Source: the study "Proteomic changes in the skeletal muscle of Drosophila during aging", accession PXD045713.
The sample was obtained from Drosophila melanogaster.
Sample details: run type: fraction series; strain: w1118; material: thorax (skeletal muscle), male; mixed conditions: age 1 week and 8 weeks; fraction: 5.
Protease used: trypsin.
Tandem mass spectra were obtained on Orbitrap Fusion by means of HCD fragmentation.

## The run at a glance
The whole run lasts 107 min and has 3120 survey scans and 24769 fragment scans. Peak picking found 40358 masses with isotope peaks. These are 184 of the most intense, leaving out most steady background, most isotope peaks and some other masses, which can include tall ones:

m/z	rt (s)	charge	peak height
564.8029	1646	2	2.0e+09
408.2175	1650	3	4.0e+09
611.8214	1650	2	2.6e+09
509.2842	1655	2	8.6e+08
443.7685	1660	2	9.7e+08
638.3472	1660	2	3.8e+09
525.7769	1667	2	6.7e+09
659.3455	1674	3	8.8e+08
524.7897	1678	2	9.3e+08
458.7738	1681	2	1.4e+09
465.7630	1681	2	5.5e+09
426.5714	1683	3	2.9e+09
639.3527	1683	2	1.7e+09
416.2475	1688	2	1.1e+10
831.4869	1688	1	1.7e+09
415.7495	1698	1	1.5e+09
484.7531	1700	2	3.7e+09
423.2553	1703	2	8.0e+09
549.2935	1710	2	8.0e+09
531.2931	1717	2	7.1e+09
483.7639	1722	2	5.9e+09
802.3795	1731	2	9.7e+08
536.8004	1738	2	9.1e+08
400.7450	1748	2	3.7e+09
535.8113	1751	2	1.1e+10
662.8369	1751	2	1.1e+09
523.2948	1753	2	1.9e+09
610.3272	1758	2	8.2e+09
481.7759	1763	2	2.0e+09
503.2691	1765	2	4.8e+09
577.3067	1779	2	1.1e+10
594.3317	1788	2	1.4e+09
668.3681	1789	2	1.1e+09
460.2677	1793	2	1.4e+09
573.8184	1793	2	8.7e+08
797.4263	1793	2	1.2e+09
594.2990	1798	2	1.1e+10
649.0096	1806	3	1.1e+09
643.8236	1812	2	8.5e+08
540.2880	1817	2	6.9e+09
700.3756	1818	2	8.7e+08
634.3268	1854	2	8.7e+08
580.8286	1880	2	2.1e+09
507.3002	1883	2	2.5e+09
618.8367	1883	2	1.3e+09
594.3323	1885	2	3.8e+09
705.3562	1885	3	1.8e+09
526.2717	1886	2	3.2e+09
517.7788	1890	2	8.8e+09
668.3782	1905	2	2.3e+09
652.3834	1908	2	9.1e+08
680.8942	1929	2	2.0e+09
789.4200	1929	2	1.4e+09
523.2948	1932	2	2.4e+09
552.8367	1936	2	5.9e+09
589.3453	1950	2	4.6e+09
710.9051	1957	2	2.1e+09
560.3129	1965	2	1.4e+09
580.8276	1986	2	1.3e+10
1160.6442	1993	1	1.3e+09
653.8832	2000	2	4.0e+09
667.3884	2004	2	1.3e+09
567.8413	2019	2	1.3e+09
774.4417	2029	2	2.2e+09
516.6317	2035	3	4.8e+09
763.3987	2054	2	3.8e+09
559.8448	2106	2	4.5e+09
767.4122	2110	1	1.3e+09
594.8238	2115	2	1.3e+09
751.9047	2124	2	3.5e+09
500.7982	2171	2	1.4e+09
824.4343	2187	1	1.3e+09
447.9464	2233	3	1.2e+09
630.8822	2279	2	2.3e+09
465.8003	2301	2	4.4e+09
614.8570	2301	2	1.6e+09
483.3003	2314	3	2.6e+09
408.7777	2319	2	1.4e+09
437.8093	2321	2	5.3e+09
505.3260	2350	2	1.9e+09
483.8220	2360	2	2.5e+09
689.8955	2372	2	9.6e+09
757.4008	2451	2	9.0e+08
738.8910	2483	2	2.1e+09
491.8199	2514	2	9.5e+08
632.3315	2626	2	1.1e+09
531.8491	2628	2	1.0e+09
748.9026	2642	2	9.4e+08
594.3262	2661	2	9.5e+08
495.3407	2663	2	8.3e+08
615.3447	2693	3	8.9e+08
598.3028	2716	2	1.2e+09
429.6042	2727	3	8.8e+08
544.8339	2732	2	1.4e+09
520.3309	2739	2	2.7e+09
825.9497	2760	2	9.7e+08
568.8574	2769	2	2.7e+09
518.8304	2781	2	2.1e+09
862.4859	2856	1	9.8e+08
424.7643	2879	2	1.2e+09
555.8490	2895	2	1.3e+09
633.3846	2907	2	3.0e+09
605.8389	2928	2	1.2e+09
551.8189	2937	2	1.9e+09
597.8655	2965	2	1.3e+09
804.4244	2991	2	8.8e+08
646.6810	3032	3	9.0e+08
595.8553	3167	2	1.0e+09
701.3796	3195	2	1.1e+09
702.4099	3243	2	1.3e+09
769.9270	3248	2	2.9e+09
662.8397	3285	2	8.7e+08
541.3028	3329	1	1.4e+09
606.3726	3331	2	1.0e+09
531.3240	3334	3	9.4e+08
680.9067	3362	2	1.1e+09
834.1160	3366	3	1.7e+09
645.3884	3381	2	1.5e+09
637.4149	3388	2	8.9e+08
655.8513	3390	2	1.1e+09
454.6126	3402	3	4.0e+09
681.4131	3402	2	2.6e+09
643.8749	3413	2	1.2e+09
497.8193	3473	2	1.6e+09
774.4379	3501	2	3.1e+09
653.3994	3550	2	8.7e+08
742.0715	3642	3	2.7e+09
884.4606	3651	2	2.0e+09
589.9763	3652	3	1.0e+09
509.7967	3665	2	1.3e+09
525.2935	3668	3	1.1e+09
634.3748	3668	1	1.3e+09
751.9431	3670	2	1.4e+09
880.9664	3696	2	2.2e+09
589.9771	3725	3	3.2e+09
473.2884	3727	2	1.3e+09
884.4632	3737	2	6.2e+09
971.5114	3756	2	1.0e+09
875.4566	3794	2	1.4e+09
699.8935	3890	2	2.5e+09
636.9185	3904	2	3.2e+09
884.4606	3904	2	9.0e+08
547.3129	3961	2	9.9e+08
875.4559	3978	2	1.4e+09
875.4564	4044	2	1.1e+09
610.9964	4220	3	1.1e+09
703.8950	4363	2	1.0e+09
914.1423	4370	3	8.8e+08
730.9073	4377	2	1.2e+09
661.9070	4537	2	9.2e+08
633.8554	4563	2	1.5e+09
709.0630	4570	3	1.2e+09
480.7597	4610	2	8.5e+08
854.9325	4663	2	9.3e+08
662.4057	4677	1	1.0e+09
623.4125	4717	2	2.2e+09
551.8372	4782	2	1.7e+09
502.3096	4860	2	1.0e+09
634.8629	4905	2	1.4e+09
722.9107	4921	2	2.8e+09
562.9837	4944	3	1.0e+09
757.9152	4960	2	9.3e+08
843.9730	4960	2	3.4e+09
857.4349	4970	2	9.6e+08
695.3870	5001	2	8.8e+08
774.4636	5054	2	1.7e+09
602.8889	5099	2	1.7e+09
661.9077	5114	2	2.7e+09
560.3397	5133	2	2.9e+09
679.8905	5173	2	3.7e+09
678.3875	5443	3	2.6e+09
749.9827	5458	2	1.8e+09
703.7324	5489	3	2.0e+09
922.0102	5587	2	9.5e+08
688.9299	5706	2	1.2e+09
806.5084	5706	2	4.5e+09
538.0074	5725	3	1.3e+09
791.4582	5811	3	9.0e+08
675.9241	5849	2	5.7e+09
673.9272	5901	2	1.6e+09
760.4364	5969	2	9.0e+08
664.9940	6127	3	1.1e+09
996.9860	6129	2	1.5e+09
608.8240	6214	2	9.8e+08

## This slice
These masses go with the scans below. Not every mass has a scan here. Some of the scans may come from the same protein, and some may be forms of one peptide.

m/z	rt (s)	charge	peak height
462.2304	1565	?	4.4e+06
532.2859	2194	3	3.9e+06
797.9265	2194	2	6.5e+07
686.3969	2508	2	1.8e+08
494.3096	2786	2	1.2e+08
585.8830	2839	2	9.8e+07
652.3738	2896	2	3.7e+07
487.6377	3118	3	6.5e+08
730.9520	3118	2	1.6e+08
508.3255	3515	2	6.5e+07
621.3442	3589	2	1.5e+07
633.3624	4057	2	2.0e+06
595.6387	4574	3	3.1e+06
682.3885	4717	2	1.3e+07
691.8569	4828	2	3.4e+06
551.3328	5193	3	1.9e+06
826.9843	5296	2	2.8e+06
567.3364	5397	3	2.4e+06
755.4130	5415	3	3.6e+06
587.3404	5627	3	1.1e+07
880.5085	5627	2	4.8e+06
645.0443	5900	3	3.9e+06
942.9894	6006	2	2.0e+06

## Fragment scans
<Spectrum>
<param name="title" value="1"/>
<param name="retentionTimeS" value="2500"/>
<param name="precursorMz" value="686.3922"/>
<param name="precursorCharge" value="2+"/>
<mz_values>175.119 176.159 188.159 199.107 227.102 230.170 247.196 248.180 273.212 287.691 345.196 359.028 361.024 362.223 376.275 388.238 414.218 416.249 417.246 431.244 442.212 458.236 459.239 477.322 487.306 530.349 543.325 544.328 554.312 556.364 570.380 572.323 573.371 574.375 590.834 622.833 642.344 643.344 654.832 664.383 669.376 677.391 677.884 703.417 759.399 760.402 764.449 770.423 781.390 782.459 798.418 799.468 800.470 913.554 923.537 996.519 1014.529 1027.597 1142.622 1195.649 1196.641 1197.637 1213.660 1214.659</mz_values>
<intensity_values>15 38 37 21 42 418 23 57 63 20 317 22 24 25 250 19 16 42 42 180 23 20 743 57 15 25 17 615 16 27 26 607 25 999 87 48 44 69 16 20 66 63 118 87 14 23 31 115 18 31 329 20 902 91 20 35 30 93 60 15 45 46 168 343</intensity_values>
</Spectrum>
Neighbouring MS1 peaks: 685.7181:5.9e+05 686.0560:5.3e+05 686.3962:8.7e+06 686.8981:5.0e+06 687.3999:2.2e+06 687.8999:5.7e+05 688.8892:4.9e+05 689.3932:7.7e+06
Hits: {"[+229.1629]-DNLPEPTK[+229.1629]": "90%"}
Source protein: Gag protein (gag, Q9NHF8)
Assigned peaks:
574.38 y3
800.47 y5
459.24 b2
544.33 a3
572.32 b3
230.17 intact tag
798.42 b5
345.20 b1
376.28 y1
431.24 a2
677.88 precursor-NH3++
770.42 a5
1027.60 y7
913.55 y6
703.42 y4
669.38 b4
677.39 precursor-H2O++
477.32 y2
227.10 PE internal
996.52 b7
782.46 y5-H2O
556.36 y3-H2O
442.21 b2-NH3
199.11 PT internal
781.39 b5-NH3
554.31 b3-H2O

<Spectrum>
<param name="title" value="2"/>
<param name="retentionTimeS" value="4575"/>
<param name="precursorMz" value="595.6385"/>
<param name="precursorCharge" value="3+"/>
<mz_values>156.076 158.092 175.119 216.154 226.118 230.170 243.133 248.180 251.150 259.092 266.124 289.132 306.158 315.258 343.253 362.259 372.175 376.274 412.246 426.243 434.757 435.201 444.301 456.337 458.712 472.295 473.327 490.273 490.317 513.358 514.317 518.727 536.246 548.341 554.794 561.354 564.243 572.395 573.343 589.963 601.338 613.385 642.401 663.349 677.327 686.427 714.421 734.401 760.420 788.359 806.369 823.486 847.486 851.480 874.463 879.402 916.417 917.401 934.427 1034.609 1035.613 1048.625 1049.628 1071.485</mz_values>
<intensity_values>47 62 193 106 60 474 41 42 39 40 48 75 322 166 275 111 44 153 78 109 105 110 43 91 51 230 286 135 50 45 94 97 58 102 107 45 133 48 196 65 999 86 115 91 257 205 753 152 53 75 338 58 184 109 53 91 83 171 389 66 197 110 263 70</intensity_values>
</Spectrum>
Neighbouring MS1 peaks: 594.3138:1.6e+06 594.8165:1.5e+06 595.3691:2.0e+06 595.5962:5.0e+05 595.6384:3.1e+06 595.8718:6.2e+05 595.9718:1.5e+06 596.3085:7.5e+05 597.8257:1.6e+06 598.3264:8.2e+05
Hits: {"[+229.1629]-LEELHQELEEMR": "99%"}
Source protein: Nuclear fallout, isoform J (nuf, M9ND89)
Assigned peaks:
601.34 b3
714.42 b4
230.17 intact tag
934.43 y7
806.37 y6
306.16 y2
343.25 b1
677.33 y5
472.30 b2
686.43 a4
573.34 a3
175.12 y1
917.40 y7-NH3
315.26 a1
490.27 b6++
564.24 y4
435.20 y3
851.48 b5
426.24 b5++
554.79 b7++
916.42 y7-H2O
289.13 y2-NH3
788.36 y6-H2O
1071.49 y8
589.96 precursor-NH3+++
158.09 y1-NH3
823.49 a5
536.25 y8++
458.71 y7-H2O++
266.12 HQ internal
372.18 EEL internal
444.30 a2
243.13 EL internal
259.09 EE internal
251.15 LH internal

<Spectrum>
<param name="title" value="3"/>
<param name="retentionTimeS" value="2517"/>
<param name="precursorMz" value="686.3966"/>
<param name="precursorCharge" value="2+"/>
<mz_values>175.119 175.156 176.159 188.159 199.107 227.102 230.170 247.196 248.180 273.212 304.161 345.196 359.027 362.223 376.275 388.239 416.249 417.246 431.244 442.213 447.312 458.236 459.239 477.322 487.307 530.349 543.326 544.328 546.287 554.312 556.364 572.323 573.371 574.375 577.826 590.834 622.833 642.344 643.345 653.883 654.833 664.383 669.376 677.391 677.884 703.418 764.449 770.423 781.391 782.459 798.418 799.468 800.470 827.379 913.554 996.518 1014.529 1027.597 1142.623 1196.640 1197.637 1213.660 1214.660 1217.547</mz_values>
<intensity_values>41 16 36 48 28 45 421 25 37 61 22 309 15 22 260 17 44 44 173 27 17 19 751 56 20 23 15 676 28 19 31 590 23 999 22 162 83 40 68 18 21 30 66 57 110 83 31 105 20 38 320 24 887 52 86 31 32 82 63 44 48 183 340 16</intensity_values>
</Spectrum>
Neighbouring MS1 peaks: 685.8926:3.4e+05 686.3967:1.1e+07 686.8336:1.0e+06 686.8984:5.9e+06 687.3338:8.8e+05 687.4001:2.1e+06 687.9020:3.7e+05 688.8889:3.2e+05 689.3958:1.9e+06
The same precursor as scan 1 and at about the same time. Recurring here: that scan's b7, y1, y2, y3, y4, y5, y6 and y7.
Hits: {"[+229.1629]-DNLPEPTK[+229.1629]": "99%"}
Source protein: Gag protein (gag, Q9NHF8)
Assigned peaks:
574.38 y3
800.47 y5
459.24 b2
544.33 a3
572.32 b3
230.17 intact tag
798.42 b5
345.20 b1
376.28 y1
431.24 a2
677.88 precursor-NH3++
770.42 a5
913.55 y6
703.42 y4
1027.60 y7
669.38 b4
677.39 precursor-H2O++
477.32 y2
227.10 PE internal
782.46 y5-H2O
996.52 b7
556.36 y3-H2O
199.11 PT internal
442.21 b2-NH3
781.39 b5-NH3
554.31 b3-H2O

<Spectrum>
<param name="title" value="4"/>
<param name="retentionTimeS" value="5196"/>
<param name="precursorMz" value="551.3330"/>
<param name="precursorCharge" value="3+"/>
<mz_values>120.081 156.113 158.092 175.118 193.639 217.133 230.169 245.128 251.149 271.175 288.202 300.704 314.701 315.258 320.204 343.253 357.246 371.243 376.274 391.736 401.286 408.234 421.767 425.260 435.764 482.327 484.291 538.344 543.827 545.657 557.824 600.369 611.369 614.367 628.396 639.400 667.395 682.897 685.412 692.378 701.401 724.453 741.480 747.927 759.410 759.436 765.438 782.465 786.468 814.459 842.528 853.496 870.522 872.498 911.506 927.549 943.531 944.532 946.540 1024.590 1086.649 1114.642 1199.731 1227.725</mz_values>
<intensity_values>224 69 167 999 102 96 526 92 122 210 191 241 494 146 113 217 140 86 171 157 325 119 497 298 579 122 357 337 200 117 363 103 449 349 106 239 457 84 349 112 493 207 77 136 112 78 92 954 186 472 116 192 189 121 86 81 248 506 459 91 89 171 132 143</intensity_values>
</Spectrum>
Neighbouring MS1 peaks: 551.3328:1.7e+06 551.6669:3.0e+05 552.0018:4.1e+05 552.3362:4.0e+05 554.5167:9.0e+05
Hits: {"[+229.1629]-RIELEPFLHLR": "99%"}
Source protein: RE08455p (CG4752, Q8MS45)
Assigned peaks:
175.12 y1
782.47 y6
435.76 b5++
230.17 intact tag
314.70 b3++
611.37 b3-NH3
557.82 b7++
484.29 b6++
685.41 y5
614.37 b8++
538.34 y4
425.26 y3
120.08 imm(F)
271.18 y2-NH3
724.45 b4-NH3
853.50 b5-NH3
288.20 y2
870.52 b5
1114.64 b7
158.09 y1-NH3
391.74 y6++
1227.73 b8
1199.73 a8
482.33 b2-NH3
251.15 LH internal
408.23 y3-NH3
545.66 precursor-NH3+++
842.53 a5
628.40 b3
193.64 b1++
217.13 PF-CO internal
765.44 y6-NH3
245.13 PF internal
1024.59 y8
1086.65 a7
911.51 y7
371.24 b4++
682.90 b9++
741.48 b4

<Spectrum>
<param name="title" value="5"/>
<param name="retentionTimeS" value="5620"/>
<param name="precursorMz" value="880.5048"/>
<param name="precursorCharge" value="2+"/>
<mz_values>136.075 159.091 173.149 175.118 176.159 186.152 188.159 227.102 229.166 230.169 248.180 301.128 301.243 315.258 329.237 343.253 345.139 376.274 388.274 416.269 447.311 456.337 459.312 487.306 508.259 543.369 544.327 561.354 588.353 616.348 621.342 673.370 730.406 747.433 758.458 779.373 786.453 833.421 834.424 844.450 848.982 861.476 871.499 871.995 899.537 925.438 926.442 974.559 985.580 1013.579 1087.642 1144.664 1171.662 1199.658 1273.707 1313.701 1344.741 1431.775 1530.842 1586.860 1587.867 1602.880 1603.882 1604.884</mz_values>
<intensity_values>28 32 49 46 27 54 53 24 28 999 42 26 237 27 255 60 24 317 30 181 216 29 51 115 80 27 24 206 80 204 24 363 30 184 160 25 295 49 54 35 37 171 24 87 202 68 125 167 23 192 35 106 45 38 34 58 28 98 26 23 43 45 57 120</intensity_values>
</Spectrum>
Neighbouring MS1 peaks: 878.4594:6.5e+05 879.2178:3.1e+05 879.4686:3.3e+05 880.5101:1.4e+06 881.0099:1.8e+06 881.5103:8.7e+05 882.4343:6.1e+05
Hits: {"[+229.1629]-VSAEGILNWNAK[+229.1629]": "99%"}
Source protein: LD06441p (mRpS35, Q9VZX6)
Assigned peaks:
230.17 intact tag
673.37 b5
376.27 y1
786.45 b6
329.24 b1
301.24 a1
447.31 y2
561.35 y3
616.35 b4
899.54 b7
1013.58 b8
747.43 y4
416.27 b2
861.48 y5
974.56 y6
758.46 a6
487.31 b3
1144.66 y8
1431.78 y11
872.00 precursor-NH3++
588.35 a4
1313.70 b10
459.31 a3
1171.66 a9
1199.66 b9
1087.64 y7
844.45 y5-NH3
1273.71 y9
159.09 imm(W)
388.27 a2
730.41 y4-NH3
1344.74 y10
301.13 NW internal
871.50 precursor-H2O++
544.33 y7++
345.14 SAEG internal
985.58 a8

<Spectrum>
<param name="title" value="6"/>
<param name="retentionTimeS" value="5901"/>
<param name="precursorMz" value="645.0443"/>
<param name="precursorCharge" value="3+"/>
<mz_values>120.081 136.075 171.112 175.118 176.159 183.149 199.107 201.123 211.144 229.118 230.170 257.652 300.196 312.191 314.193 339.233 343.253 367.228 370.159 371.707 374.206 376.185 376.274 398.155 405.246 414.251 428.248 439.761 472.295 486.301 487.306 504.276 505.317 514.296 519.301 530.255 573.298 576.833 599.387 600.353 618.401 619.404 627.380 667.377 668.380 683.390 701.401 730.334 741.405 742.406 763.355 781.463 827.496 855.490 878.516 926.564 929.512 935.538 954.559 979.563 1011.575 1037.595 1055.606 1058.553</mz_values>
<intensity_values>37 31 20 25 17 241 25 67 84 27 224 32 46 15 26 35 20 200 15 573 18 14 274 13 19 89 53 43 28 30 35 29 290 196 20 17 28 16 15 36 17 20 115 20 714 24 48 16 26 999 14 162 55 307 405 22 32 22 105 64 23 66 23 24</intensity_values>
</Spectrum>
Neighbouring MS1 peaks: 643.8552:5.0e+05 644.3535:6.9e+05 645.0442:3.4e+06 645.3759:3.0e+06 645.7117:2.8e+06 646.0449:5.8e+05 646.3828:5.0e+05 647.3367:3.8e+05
Hits: {"[+229.1629]-HFIDIVTPIYEK[+229.1629]": "99%"}
Source protein: Cytochrome P450 6a22 (Cyp6a22, Q9V769)
Assigned peaks:
742.41 b4
668.38 y3
371.71 b4++
878.52 y5
855.49 b5
505.32 y2
376.27 y1
183.15 PI-CO internal
230.17 intact tag
367.23 b1
514.30 b2
781.46 y4
627.38 b3
954.56 b6
211.14 PI internal
201.12 VT internal
1037.60 b7-H2O
979.56 y6
827.50 a5
428.25 b5++
439.76 y5++
120.08 imm(F)
487.31 y2-H2O
339.23 a1
257.65 b2++
136.08 imm(Y)
486.30 a2
229.12 ID internal
314.19 b3++
199.11 TP internal
1055.61 b7
926.56 a6
519.30 b7-H2O++
171.11 TP-CO internal
374.21 PIY internal
576.83 b8++
312.19 TPI internal
599.39 a3
376.19 FID internal

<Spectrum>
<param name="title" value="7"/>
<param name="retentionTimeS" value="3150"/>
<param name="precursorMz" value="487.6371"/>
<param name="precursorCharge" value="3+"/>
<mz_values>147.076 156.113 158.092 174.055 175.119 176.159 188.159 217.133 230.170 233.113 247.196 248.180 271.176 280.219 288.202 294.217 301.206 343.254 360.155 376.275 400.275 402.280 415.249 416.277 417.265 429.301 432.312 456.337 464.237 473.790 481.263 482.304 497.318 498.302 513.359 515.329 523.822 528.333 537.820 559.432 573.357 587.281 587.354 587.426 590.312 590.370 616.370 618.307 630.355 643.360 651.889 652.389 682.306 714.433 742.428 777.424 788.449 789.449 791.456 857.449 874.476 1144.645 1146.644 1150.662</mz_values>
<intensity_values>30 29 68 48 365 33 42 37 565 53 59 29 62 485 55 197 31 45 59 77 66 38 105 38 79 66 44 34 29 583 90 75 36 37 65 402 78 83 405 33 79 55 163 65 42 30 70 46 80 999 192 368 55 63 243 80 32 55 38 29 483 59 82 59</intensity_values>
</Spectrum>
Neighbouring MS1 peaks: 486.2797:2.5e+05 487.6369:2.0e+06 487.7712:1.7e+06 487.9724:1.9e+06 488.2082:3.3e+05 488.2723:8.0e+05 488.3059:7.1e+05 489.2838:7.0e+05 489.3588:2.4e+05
Hits: {"[+229.1629]-K[+229.1629]PFDQVIR": "99%"}
Source protein: alanine transaminase (Alat, Q9VYD9)
Assigned peaks:
473.79 b4++
230.17 intact tag
874.48 y7
537.82 b5++
515.33 y4
175.12 y1
294.22 b1++
587.35 b6++
777.42 y6
630.36 y5
158.09 y1-NH3
587.43 b1
271.18 y2-NH3
360.16 PFD internal
288.20 y2
587.28 PFDQV internal
416.28 b3++
498.30 y4-NH3
497.32 y4-H2O
559.43 a1
857.45 y7-NH3

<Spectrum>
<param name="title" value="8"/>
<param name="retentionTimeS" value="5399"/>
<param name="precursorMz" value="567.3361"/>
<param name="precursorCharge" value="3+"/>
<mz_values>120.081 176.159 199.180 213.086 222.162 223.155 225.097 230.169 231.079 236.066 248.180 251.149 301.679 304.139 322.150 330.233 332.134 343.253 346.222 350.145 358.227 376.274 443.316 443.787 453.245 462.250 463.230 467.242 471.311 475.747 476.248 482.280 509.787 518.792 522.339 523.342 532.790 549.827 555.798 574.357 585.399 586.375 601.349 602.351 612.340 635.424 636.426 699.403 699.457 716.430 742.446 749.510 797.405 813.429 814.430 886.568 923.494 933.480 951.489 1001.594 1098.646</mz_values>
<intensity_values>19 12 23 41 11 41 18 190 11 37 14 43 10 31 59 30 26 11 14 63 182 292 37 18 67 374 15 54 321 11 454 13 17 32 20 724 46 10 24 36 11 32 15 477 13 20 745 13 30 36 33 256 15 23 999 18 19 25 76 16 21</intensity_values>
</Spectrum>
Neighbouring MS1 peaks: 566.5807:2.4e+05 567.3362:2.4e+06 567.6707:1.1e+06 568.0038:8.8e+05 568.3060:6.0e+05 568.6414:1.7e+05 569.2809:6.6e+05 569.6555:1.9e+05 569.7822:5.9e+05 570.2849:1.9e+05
Hits: {"[+229.1629]-QIMPDHLIFK[+229.1629]": "99%"}
Source protein: LD47671p (Dmel\CG9536, Q9VMD2)
Assigned peaks:
814.43 b5
636.43 y3
523.34 y2
602.35 b3
476.25 b6++
471.31 b2
376.27 y1
749.51 y4
230.17 intact tag
358.23 b1
951.49 b6
350.15 PDH internal
467.24 b6-H2O++
532.79 b7++
251.15 HL internal
223.16 HL-CO internal
213.09 PD internal
443.32 a2
574.36 a3
330.23 a1
933.48 b6-H2O
1098.65 y7
923.49 a6
120.08 imm(F)
886.57 y5
443.79 y5++
1001.59 y6
463.23 PDHL internal
797.41 b5-NH3
699.40 b4
549.83 y7++

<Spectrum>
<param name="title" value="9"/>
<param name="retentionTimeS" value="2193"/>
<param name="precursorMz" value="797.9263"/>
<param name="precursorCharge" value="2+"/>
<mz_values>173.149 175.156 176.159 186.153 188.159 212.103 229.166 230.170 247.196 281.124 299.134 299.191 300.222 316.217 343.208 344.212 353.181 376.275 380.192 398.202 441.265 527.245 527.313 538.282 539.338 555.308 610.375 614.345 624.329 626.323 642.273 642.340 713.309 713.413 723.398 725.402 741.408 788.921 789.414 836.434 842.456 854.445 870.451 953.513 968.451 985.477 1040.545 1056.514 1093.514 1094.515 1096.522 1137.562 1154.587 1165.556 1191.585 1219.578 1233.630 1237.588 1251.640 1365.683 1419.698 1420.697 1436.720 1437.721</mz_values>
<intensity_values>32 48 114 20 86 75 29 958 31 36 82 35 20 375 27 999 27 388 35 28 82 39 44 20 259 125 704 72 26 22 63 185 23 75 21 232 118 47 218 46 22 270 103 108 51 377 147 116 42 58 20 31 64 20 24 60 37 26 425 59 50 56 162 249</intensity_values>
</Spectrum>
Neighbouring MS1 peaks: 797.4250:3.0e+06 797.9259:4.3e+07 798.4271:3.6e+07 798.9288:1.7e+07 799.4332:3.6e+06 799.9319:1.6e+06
Hits: {"[+229.1629]-NPNSVEDAYK[+229.1629]": "99%"}
Source protein: Gag protein (gag, Q9NHF8)
Assigned peaks:
344.21 b1
230.17 intact tag
610.38 y3
1251.64 y9
376.28 y1
985.48 b7
316.22 a1
854.45 y5
539.34 y2
725.40 y4
789.41 precursor-NH3++
642.34 b4
1040.55 y7
555.31 b3
741.41 b5
1056.51 b8
953.51 y6
870.45 b6
299.13 PNS internal
441.27 b2
212.10 PN internal
713.41 a5
614.35 a4
1154.59 y8
642.27 PNSVED internal
1219.58 b9
968.45 b7-NH3
788.92 precursor-H2O++
836.43 y5-H2O
527.31 a3
527.25 PNSVE internal
1233.63 y9-H2O
281.12 PNS-H2O internal
1137.56 y8-NH3
398.20 PNSV internal
624.33 b4-H2O
1191.59 a9
842.46 a6
626.32 y9++
723.40 b5-H2O
538.28 b3-NH3

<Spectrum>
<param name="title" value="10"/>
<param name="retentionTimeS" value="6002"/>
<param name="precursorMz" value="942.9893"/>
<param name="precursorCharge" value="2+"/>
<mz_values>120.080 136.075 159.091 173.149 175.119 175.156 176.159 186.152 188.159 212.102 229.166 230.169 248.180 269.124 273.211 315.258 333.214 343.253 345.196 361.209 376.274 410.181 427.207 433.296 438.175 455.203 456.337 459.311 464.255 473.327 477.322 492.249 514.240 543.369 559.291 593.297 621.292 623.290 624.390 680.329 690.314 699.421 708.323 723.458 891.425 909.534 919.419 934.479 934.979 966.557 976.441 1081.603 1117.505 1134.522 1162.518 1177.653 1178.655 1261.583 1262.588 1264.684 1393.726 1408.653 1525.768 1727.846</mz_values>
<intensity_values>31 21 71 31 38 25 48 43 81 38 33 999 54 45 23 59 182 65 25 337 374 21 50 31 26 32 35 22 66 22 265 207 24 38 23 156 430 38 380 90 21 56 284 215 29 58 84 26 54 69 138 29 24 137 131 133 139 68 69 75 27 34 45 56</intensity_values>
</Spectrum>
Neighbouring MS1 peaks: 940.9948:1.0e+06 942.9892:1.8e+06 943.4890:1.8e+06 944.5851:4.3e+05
Hits: {"[+229.1629]-MMESPNGWVFTK[+229.1629]": "99%"}
Source protein: Lipid droplet-associated hydrolase (sturkopf, Q9W0H3)
Assigned peaks:
230.17 intact tag
621.29 b3
624.39 y3
376.27 y1
361.21 b1
708.32 b4
477.32 y2
723.46 y4
492.25 b2
333.21 a1
593.30 a3
1178.66 y8 M+1
976.44 b7
1134.52 a8
1177.65 y8
1162.52 b8
680.33 a4
919.42 b6
1264.68 y9
159.09 imm(W)
966.56 y6
1262.59 b9 M+1
1261.58 b9
464.26 a2
909.53 y5
934.98 precursor-NH3++ M+1
269.12 PNG internal
212.10 PN internal
1408.65 b10
455.20 PNGW internal
120.08 imm(F)
891.43 a6
1393.73 y10
934.48 precursor-NH3++
459.31 y2-H2O
690.31 b4-H2O

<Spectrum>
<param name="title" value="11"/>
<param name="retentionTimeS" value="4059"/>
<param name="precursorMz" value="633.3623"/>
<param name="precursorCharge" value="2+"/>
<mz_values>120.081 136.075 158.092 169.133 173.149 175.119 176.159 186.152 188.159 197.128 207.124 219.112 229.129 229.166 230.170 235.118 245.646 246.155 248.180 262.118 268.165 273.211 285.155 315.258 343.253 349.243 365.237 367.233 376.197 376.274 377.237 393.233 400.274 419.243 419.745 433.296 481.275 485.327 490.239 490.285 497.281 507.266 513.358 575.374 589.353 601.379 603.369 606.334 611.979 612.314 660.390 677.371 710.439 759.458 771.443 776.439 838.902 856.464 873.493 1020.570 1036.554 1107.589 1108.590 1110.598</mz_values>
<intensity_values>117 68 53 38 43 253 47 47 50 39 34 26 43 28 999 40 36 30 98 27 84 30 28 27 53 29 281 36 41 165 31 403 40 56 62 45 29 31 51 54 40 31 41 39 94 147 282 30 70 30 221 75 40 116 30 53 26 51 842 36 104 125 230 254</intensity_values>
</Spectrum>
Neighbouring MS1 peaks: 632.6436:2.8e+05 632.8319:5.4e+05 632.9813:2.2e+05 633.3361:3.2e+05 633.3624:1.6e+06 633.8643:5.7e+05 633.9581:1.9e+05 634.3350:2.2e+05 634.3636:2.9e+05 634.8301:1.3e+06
Hits: {"[+229.1629]-YPVAVNFAR": "99%"}
Source protein: Protein gone early (goe, Q9XZ14)
Assigned peaks:
230.17 intact tag
873.49 b6
393.23 b1
365.24 a1
175.12 y1
660.39 b4
120.08 imm(F)
759.46 b5
589.35 b3
268.17 PVA internal
677.37 y6
136.08 imm(Y)
490.29 b2
158.09 y1-NH3
776.44 y7
490.24 y4-NH3
229.13 y2-NH3
376.20 y3-NH3
197.13 PV internal
169.13 PV-CO internal
1020.57 b7
367.23 PVAV internal
507.27 y4
606.33 y5
246.16 y2
481.28 PVAVN internal
285.16 AVN internal
262.12 NF internal
219.11 FA internal

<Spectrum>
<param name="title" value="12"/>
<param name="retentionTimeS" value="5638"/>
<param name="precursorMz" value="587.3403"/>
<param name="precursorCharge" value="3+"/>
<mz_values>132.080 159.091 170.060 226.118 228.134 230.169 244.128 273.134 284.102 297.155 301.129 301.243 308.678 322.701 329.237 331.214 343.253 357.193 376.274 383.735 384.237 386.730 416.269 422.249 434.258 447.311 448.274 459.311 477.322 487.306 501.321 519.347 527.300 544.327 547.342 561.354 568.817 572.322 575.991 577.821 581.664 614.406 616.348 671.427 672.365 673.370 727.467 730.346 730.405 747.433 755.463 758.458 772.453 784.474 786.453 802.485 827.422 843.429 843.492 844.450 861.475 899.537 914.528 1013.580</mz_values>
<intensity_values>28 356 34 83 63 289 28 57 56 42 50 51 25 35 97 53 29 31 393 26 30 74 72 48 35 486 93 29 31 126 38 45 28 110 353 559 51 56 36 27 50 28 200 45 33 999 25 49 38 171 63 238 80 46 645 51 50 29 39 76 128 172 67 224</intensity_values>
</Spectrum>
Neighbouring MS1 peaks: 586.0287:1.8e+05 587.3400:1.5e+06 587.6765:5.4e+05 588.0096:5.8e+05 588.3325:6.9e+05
Same neutral mass as scan 5, at another charge and at about the same time. Recurring here: that scan's b7, b8, y1, y2, y3, y4, y5 and y7++.
Hits: {"[+229.1629]-VSAEGILNWNAK[+229.1629]": "99%"}
Source protein: LD06441p (mRpS35, Q9VZX6)
Assigned peaks:
673.37 b5
786.45 b6
561.35 y3
447.31 y2
376.27 y1
159.09 imm(W)
230.17 intact tag
758.46 a6
1013.58 b8
616.35 b4
899.54 b7
747.43 y4
861.48 y5
487.31 b3
544.33 y7++
329.24 b1
844.45 y5-NH3
416.27 b2
228.13 LN internal
273.13 NW-CO internal
301.24 a1
301.13 NW internal
581.66 precursor-NH3+++
730.41 y4-NH3
459.31 a3
527.30 ILNW internal

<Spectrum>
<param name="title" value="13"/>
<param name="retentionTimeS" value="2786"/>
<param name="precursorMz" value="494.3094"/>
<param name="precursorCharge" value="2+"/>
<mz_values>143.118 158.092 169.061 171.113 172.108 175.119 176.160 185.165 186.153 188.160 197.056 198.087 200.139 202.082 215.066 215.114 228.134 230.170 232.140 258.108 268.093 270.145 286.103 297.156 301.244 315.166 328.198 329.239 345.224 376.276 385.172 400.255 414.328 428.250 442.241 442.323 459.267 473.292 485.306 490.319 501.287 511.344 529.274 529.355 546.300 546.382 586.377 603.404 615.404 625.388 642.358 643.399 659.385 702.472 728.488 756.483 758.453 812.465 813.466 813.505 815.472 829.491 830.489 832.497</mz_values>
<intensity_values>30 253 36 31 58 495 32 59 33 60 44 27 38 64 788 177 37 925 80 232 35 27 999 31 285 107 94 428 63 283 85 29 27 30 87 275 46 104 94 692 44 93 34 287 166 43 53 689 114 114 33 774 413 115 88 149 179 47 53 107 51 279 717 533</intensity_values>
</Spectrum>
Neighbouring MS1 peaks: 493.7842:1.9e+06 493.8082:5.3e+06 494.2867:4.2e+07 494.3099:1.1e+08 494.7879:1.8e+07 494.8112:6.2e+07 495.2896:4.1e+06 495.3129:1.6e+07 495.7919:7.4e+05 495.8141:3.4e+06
Hits: {"[+229.1629]-VLSNAVR": "95%"}
Source protein: Kinesin-like protein costa (cos, O16844)
Assigned peaks:
230.17 intact tag
643.40 b4
175.12 y1
329.24 b1
659.39 y6
529.36 b3
301.24 a1
442.32 b2
158.09 y1-NH3
546.30 y5
615.40 a4
625.39 b4-H2O
315.17 LSN internal
813.51 b6
485.31 precursor-H2O++
328.20 y3-NH3
511.34 b3-H2O
442.24 y4-NH3
345.22 y3
459.27 y4
529.27 y5-NH3
642.36 y6-NH3
297.16 LSN-H2O internal
414.33 a2

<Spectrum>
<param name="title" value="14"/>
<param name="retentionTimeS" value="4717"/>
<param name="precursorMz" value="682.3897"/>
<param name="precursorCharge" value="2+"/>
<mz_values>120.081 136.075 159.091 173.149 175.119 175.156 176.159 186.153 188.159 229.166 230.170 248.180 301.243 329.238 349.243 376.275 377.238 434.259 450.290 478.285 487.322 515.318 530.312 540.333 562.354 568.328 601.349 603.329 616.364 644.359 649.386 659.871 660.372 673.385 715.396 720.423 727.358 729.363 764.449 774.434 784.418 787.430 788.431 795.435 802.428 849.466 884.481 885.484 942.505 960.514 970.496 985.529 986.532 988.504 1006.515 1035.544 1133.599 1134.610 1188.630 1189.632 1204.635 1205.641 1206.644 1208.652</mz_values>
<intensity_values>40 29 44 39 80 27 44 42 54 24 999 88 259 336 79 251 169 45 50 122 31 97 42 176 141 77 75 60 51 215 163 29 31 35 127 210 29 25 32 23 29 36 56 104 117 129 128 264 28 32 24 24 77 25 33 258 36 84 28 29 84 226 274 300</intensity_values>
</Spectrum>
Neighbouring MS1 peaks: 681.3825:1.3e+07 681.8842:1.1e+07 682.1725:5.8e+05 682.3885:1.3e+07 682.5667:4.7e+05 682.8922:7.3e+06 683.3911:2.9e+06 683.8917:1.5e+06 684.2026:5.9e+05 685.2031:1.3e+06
Hits: {"[+229.1629]-VWEASWK[+229.1629]": "99%"}
Source protein: Adiponectin receptor protein (AdipoR, Q9VCY8)
Assigned peaks:
230.17 intact tag
329.24 b1
301.24 a1
1035.54 y6
376.28 y1
644.36 b3
720.42 y4
649.39 y3
562.35 y2
849.47 y5
715.40 b4
802.43 b5
515.32 b2
616.36 a3
159.09 imm(W)
673.39 precursor-H2O++
960.51 a6
487.32 a2
784.42 b5-H2O
988.50 b6
970.50 b6-H2O
774.43 a5

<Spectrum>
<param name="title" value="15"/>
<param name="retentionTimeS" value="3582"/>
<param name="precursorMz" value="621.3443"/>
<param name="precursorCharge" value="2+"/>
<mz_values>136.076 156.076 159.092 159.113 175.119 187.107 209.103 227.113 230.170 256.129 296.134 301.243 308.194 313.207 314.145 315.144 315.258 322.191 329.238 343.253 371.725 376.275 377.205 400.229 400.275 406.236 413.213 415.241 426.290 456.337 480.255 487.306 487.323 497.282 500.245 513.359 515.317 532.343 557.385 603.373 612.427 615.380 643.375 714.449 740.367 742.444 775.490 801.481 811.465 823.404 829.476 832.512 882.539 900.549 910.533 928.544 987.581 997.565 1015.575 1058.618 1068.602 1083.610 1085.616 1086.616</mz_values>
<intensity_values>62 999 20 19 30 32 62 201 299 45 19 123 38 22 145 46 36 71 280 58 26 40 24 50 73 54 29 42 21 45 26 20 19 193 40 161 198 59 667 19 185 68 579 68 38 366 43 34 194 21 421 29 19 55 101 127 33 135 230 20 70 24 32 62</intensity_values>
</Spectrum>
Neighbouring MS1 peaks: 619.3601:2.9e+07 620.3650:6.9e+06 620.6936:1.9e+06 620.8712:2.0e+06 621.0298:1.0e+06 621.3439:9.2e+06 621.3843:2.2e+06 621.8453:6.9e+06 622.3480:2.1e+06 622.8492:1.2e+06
Hits: {"[+229.1629]-VWQVSVSAH": "99%"}
Source protein: Small ribosomal subunit protein RACK1 (Rack1, O18640)
Assigned peaks:
156.08 y1
643.38 b3
829.48 b5
742.44 b4
230.17 intact tag
329.24 b1
1015.58 b7
227.11 y2
515.32 b2
811.47 b5-H2O
314.15 y3
997.57 b7-H2O
928.54 b6
301.24 a1
910.53 b6-H2O
1068.60 b8-H2O
615.38 a3
714.45 a4
1086.62 b8
209.10 y2-H2O
900.55 a6
315.14 WQ internal
500.25 y5
801.48 a5
987.58 a7
187.11 VS internal
413.21 y4
159.09 imm(W)
1058.62 a8
487.32 a2
159.11 VS-CO internal
296.13 y3-H2O

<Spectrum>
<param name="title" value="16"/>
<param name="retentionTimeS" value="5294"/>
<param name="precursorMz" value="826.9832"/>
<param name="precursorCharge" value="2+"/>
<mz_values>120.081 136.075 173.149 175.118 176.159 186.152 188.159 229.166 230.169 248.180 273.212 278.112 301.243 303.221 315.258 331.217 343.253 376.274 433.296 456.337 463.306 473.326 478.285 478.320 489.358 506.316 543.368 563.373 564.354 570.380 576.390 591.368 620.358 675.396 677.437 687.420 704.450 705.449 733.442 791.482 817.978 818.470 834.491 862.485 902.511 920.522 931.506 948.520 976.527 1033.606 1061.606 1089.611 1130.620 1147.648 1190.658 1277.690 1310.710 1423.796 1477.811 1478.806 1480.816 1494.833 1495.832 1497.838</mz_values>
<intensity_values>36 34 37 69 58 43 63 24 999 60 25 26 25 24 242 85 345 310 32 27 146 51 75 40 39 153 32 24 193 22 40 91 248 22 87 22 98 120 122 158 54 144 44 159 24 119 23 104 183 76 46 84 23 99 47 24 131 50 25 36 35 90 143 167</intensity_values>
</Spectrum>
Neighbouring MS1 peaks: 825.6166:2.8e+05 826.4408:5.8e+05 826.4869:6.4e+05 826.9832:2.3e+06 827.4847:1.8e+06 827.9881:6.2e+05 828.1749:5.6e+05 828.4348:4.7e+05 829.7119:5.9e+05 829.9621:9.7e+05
Hits: {"[+229.1629]-IYNLENLTSK[+229.1629]": "99%"}
Source protein: Nuclear fallout, isoform J (nuf, M9ND89)
Assigned peaks:
230.17 intact tag
343.25 b1
376.27 y1
620.36 b3
315.26 a1
564.35 y3
976.53 b6
862.49 b5
791.48 y5
506.32 b2
463.31 y2
818.47 precursor-NH3++
1310.71 y9
733.44 b4
705.45 a4
920.52 y6
1147.65 y8
677.44 y4
1089.61 b7
1033.61 y7
817.98 precursor-H2O++
1190.66 b8
834.49 a5
478.32 a2
136.08 imm(Y)
278.11 YN internal
1277.69 b9
902.51 y6-H2O
1130.62 y8-NH3
Likely co-fragmented peptide: [+229.1629]-TFLIEDQSLK[+229.1629] [z=2] - b2 478.29, y2 489.36, y3 576.39, b3 591.37, b4 704.45, b6 948.52, y7 1061.61

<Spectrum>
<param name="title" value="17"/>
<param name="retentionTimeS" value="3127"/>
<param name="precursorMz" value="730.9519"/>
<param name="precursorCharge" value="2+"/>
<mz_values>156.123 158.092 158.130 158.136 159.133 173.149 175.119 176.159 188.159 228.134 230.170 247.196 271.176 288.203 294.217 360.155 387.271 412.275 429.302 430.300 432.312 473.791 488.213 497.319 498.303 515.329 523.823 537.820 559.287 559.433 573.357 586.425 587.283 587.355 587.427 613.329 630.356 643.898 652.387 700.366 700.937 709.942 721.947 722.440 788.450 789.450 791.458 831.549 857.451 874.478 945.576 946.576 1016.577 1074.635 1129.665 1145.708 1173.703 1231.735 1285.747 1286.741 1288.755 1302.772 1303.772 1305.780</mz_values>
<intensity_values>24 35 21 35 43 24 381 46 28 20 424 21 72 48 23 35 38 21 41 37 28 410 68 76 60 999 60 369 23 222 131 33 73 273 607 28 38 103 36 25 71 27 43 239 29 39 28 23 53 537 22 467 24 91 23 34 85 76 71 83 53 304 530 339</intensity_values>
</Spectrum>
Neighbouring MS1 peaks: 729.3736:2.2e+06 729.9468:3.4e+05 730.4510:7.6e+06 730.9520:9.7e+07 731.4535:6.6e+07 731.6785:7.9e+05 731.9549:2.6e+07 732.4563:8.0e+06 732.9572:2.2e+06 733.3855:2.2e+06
The same neutral mass as scan 7, at another charge and at about the same time. Shared peaks include scan 7's b4++, b5++, b6++, y1, y2, y4, y5 and y7.
Hits: {"[+229.1629]-K[+229.1629]PFDQVIR": "99%"}
Source protein: alanine transaminase (Alat, Q9VYD9)
Assigned peaks:
515.33 y4
587.43 b1
874.48 y7
946.58 b4
230.17 intact tag
473.79 b4++
175.12 y1
537.82 b5++
587.36 b6++
722.44 precursor-NH3++
559.43 a1
643.90 b7++
1074.64 b5
1173.70 b6
497.32 y4-H2O
587.28 PFDQV internal
271.18 y2-NH3
488.21 PFDQ internal
498.30 y4-NH3
857.45 y7-NH3
288.20 y2
721.95 precursor-H2O++
387.27 y3
630.36 y5
360.16 PFD internal
158.09 y1-NH3
1145.71 a6
613.33 y5-NH3
700.37 PFDQVI internal
831.55 b3
228.13 QV internal

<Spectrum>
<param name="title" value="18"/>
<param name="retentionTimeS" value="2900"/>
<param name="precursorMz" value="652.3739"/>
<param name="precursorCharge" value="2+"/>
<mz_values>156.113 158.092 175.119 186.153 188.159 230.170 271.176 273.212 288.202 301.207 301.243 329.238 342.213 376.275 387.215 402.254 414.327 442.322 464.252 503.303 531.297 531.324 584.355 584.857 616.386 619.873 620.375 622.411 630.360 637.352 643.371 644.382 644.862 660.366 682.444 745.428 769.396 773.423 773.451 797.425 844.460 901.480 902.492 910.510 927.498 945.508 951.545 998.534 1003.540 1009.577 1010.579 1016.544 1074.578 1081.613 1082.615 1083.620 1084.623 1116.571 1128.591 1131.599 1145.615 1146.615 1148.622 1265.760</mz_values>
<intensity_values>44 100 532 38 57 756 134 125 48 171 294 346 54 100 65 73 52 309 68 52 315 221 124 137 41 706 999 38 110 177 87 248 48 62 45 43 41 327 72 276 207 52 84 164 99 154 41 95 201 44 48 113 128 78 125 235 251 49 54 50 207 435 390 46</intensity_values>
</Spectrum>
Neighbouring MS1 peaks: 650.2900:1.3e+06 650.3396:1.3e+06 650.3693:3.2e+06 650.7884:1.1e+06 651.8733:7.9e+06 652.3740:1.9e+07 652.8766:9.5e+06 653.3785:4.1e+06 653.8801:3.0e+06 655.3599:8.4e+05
Hits: {"[+229.1629]-ATEIEATALR": "99%"}
Source protein: Nuclear fallout, isoform J (nuf, M9ND89)
Assigned peaks:
230.17 intact tag
175.12 y1
773.42 b5
531.30 b3
644.38 b4
531.32 y5
844.46 b6
1003.54 y9
301.21 b1
945.51 b7
271.18 y2-NH3
273.21 a1
1016.54 b8
158.09 y1-NH3
927.50 b7-H2O
998.53 b8-H2O
643.37 precursor-H2O++
902.49 y8
402.25 b2
773.45 y7
660.37 y6
342.21 y3-NH3
503.30 a3
288.20 y2
745.43 a5
616.39 a4

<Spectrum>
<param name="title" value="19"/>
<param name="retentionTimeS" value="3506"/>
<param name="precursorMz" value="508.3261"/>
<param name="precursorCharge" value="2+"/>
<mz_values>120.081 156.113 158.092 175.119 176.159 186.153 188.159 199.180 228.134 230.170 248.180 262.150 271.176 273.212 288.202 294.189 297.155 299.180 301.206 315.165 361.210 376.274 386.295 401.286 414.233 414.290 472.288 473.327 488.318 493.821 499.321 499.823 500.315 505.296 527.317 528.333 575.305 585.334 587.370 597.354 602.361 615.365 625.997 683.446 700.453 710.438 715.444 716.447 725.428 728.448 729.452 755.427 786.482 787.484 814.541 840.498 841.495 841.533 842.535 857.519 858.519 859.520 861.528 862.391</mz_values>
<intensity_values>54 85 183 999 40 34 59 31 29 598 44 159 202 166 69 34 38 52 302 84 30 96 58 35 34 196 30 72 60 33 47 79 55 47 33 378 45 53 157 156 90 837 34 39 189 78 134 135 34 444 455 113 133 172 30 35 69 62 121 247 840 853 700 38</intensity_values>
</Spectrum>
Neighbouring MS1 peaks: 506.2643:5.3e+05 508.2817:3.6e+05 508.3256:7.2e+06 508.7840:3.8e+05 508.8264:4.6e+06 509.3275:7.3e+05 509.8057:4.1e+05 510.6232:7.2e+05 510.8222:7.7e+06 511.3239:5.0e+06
Hits: {"[+229.1629]-AINSLLR": "50%", "[+229.1629]-ALNSLLR": "50%"}
Source protein: Eukaryotic translation initiation factor 2 subunit 1 (eIF2alpha, P41374) (or a close relative)
Assigned peaks, taking the likeliest candidate:
175.12 y1
615.37 b4
230.17 intact tag
728.45 b5
528.33 b3
301.21 b1
271.18 y2-NH3
414.29 b2
700.45 a5
158.09 y1-NH3
273.21 a1
587.37 a4
597.35 b4-H2O
715.44 y6
602.36 y5
315.17 INS internal
710.44 b5-H2O
288.20 y2
841.53 b6
488.32 y4
386.30 a2
585.33 y5-NH3
499.32 precursor-H2O++
297.16 INS-H2O internal
401.29 y3
228.13 IN internal

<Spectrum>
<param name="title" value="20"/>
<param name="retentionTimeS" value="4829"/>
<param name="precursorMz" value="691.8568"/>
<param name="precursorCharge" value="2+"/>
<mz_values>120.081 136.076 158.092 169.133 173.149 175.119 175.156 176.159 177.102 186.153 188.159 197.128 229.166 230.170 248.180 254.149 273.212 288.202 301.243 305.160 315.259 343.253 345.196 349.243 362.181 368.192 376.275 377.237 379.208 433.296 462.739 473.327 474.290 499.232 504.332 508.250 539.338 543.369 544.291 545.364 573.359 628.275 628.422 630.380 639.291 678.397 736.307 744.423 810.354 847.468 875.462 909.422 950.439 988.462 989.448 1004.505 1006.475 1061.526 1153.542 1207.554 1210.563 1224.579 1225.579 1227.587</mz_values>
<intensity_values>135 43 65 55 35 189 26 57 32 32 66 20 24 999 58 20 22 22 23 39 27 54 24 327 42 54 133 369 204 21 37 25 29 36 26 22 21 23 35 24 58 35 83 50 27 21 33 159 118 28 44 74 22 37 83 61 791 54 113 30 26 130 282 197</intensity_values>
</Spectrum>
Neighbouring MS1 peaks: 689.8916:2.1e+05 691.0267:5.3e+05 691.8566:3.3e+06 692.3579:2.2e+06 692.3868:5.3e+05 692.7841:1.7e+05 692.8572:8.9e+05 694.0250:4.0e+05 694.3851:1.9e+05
Hits: {"[+229.1629]-FPVGNMEGFR": "99%"}
Source protein: Cytochrome P450 6a22 (Cyp6a22, Q9V769)
Assigned peaks:
230.17 intact tag
1006.48 y9
377.24 b1
349.24 a1
379.21 y3
175.12 y1
744.42 b5
120.08 imm(F)
810.35 y7
989.45 y9-NH3
909.42 y8
158.09 y1-NH3
1004.51 b7
573.36 b3
169.13 PV-CO internal
1061.53 b8
368.19 PVGN internal
630.38 b4
875.46 b6
362.18 y3-NH3
305.16 y2-NH3
988.46 y9-H2O
499.23 PVGNM internal
628.28 PVGNME internal
736.31 y6-NH3
474.29 b2
847.47 a6
639.29 y5
545.36 a3
508.25 y4
197.13 PV internal
254.15 PVG internal

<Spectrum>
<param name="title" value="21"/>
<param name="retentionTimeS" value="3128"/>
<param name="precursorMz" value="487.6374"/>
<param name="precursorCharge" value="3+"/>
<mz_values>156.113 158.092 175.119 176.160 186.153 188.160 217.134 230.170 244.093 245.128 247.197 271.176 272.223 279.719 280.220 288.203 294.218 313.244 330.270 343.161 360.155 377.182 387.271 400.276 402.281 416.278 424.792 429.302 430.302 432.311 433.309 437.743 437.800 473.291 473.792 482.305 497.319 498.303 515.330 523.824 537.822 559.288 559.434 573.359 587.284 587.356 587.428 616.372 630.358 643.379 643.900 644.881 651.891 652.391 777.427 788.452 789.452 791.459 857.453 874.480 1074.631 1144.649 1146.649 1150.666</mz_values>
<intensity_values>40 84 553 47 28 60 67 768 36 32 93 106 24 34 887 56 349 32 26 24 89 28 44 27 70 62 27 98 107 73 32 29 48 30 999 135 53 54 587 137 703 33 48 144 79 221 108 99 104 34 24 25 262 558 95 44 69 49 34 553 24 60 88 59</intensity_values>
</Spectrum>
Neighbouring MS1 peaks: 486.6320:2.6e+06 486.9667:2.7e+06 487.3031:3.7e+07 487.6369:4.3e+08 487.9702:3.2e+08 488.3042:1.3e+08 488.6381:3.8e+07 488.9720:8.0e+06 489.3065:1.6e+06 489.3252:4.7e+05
The same precursor as scan 7 and at about the same time. Shared peaks include scan 7's b5++, b6++, y1, y2, y4, y5, y6 and y7.
Hits: {"[+229.1629]-K[+229.1629]PFDQVIR": "99%"}
Source protein: alanine transaminase (Alat, Q9VYD9)
Assigned peaks:
473.79 b4++
230.17 intact tag
537.82 b5++
515.33 y4
175.12 y1
874.48 y7
294.22 b1++
587.36 b6++
587.43 b1
271.18 y2-NH3
630.36 y5
777.43 y6
360.16 PFD internal
158.09 y1-NH3
587.28 PFDQV internal
217.13 PF-CO internal
416.28 b3++
288.20 y2
498.30 y4-NH3
497.32 y4-H2O
559.43 a1
387.27 y3
244.09 DQ internal
857.45 y7-NH3
245.13 PF internal
437.74 y7++
643.90 b7++
343.16 DQV internal
1074.63 b5

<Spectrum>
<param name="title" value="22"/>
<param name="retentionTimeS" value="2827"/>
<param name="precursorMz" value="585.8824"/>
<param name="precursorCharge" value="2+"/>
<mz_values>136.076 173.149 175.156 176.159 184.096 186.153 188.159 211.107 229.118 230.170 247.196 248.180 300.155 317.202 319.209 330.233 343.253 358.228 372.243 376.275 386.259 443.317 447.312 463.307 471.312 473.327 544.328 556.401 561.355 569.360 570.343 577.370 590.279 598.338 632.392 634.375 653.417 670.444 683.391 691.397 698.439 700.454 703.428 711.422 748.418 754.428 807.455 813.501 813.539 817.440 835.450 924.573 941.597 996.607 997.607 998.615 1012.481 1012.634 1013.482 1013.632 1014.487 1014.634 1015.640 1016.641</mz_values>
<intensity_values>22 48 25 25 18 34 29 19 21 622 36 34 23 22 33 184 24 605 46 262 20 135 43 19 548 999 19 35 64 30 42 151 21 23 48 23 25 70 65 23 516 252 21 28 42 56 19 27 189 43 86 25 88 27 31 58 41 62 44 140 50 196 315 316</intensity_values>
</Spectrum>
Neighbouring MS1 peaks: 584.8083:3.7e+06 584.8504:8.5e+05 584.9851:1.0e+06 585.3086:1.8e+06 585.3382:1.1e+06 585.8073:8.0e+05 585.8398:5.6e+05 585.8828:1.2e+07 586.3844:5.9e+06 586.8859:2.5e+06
Hits: unassigned

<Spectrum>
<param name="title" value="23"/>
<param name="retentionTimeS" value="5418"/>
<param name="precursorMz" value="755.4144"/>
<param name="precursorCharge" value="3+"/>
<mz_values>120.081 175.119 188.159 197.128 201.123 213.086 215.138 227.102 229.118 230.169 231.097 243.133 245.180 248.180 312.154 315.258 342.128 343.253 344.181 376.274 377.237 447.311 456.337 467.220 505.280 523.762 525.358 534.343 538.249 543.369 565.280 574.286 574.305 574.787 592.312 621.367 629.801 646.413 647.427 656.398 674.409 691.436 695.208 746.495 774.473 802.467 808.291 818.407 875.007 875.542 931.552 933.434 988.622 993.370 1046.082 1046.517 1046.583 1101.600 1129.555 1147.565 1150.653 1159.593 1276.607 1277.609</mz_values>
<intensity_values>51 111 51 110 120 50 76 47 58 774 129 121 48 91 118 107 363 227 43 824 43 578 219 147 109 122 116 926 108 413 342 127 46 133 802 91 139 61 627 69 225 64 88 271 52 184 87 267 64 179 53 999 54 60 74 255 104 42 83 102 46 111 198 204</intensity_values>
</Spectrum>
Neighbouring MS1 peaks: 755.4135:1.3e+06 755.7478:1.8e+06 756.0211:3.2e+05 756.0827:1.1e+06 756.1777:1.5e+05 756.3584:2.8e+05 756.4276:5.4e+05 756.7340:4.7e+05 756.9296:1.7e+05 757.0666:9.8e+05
Hits: {"[+229.1629]-SSTSPEDLTEIEVISAK[+229.1629]": "99%"}
Source protein: GH03748p1 (Dmel\CG42353, Q9VXJ7)
Assigned peaks:
933.43 b7
534.34 y3
376.27 y1
592.31 b4
230.17 intact tag
647.43 y4
447.31 y2
342.13 PED internal
746.50 y5
818.41 b6
1046.52 b8
1277.61 b10 M+1
1276.61 b10
875.54 y6
231.10 TE internal
243.13 EI internal
201.12 IS internal
197.13 LT-H2O internal
505.28 b3
1147.57 b9
1129.56 b9-H2O
215.14 LT internal
229.12 DL internal
988.62 y7
213.09 TE-H2O internal
227.10 PE internal
574.31 b4-H2O
344.18 LTE internal

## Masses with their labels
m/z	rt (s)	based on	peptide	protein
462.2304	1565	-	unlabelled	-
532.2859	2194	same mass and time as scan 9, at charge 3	[+229.1629]-NPNSVEDAYK[+229.1629]	gag
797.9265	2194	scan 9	[+229.1629]-NPNSVEDAYK[+229.1629]	gag
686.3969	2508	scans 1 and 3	[+229.1629]-DNLPEPTK[+229.1629]	gag
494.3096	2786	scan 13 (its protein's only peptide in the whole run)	[+229.1629]-VLSNAVR	cos (rests on one peptide)
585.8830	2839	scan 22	unlabelled	-
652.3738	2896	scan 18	[+229.1629]-ATEIEATALR	nuf
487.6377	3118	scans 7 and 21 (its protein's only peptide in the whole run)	[+229.1629]-K[+229.1629]PFDQVIR	Alat (rests on one peptide)
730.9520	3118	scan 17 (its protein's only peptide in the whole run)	[+229.1629]-K[+229.1629]PFDQVIR	Alat (rests on one peptide)
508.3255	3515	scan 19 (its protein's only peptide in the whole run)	[+229.1629]-AINSLLR (I or L uncertain)	eIF2alpha (or a close relative) (rests on one peptide)
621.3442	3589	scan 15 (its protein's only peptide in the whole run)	[+229.1629]-VWQVSVSAH	Rack1 (rests on one peptide)
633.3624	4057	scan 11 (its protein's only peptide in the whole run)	[+229.1629]-YPVAVNFAR	goe (rests on one peptide)
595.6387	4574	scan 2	[+229.1629]-LEELHQELEEMR	nuf
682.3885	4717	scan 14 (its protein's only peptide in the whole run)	[+229.1629]-VWEASWK[+229.1629]	AdipoR (rests on one peptide)
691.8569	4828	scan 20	[+229.1629]-FPVGNMEGFR	Cyp6a22
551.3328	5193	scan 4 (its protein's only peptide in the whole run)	[+229.1629]-RIELEPFLHLR	RE08455p (Q8MS45) (rests on one peptide)
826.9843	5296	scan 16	[+229.1629]-IYNLENLTSK[+229.1629]	nuf
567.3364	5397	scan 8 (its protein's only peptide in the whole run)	[+229.1629]-QIMPDHLIFK[+229.1629]	LD47671p (Q9VMD2) (rests on one peptide)
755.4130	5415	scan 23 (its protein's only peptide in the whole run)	[+229.1629]-SSTSPEDLTEIEVISAK[+229.1629]	GH03748p1 (Q9VXJ7) (rests on one peptide)
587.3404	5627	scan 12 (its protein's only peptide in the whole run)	[+229.1629]-VSAEGILNWNAK[+229.1629]	mRpS35 (rests on one peptide)
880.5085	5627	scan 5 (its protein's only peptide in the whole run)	[+229.1629]-VSAEGILNWNAK[+229.1629]	mRpS35 (rests on one peptide)
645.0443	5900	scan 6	[+229.1629]-HFIDIVTPIYEK[+229.1629]	Cyp6a22
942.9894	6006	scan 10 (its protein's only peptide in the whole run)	[+229.1629]-MMESPNGWVFTK[+229.1629]	sturkopf (rests on one peptide)

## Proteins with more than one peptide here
- Scans 1, 3 and 9: 2 peptides of Gag protein (gag, Q9NHF8). These scans cover residues 154-161 and 168-177 of its 311 residues.
- Scans 2, 16 and 18: 3 peptides of Nuclear fallout, isoform J (nuf, M9ND89). These scans cover residues 164-173, 324-333 and 421-432 of its 541 residues.
- Scans 6 and 20: 2 peptides of Cytochrome P450 6a22 (Cyp6a22, Q9V769). These scans cover residues 38-47 and 51-62 of its 499 residues.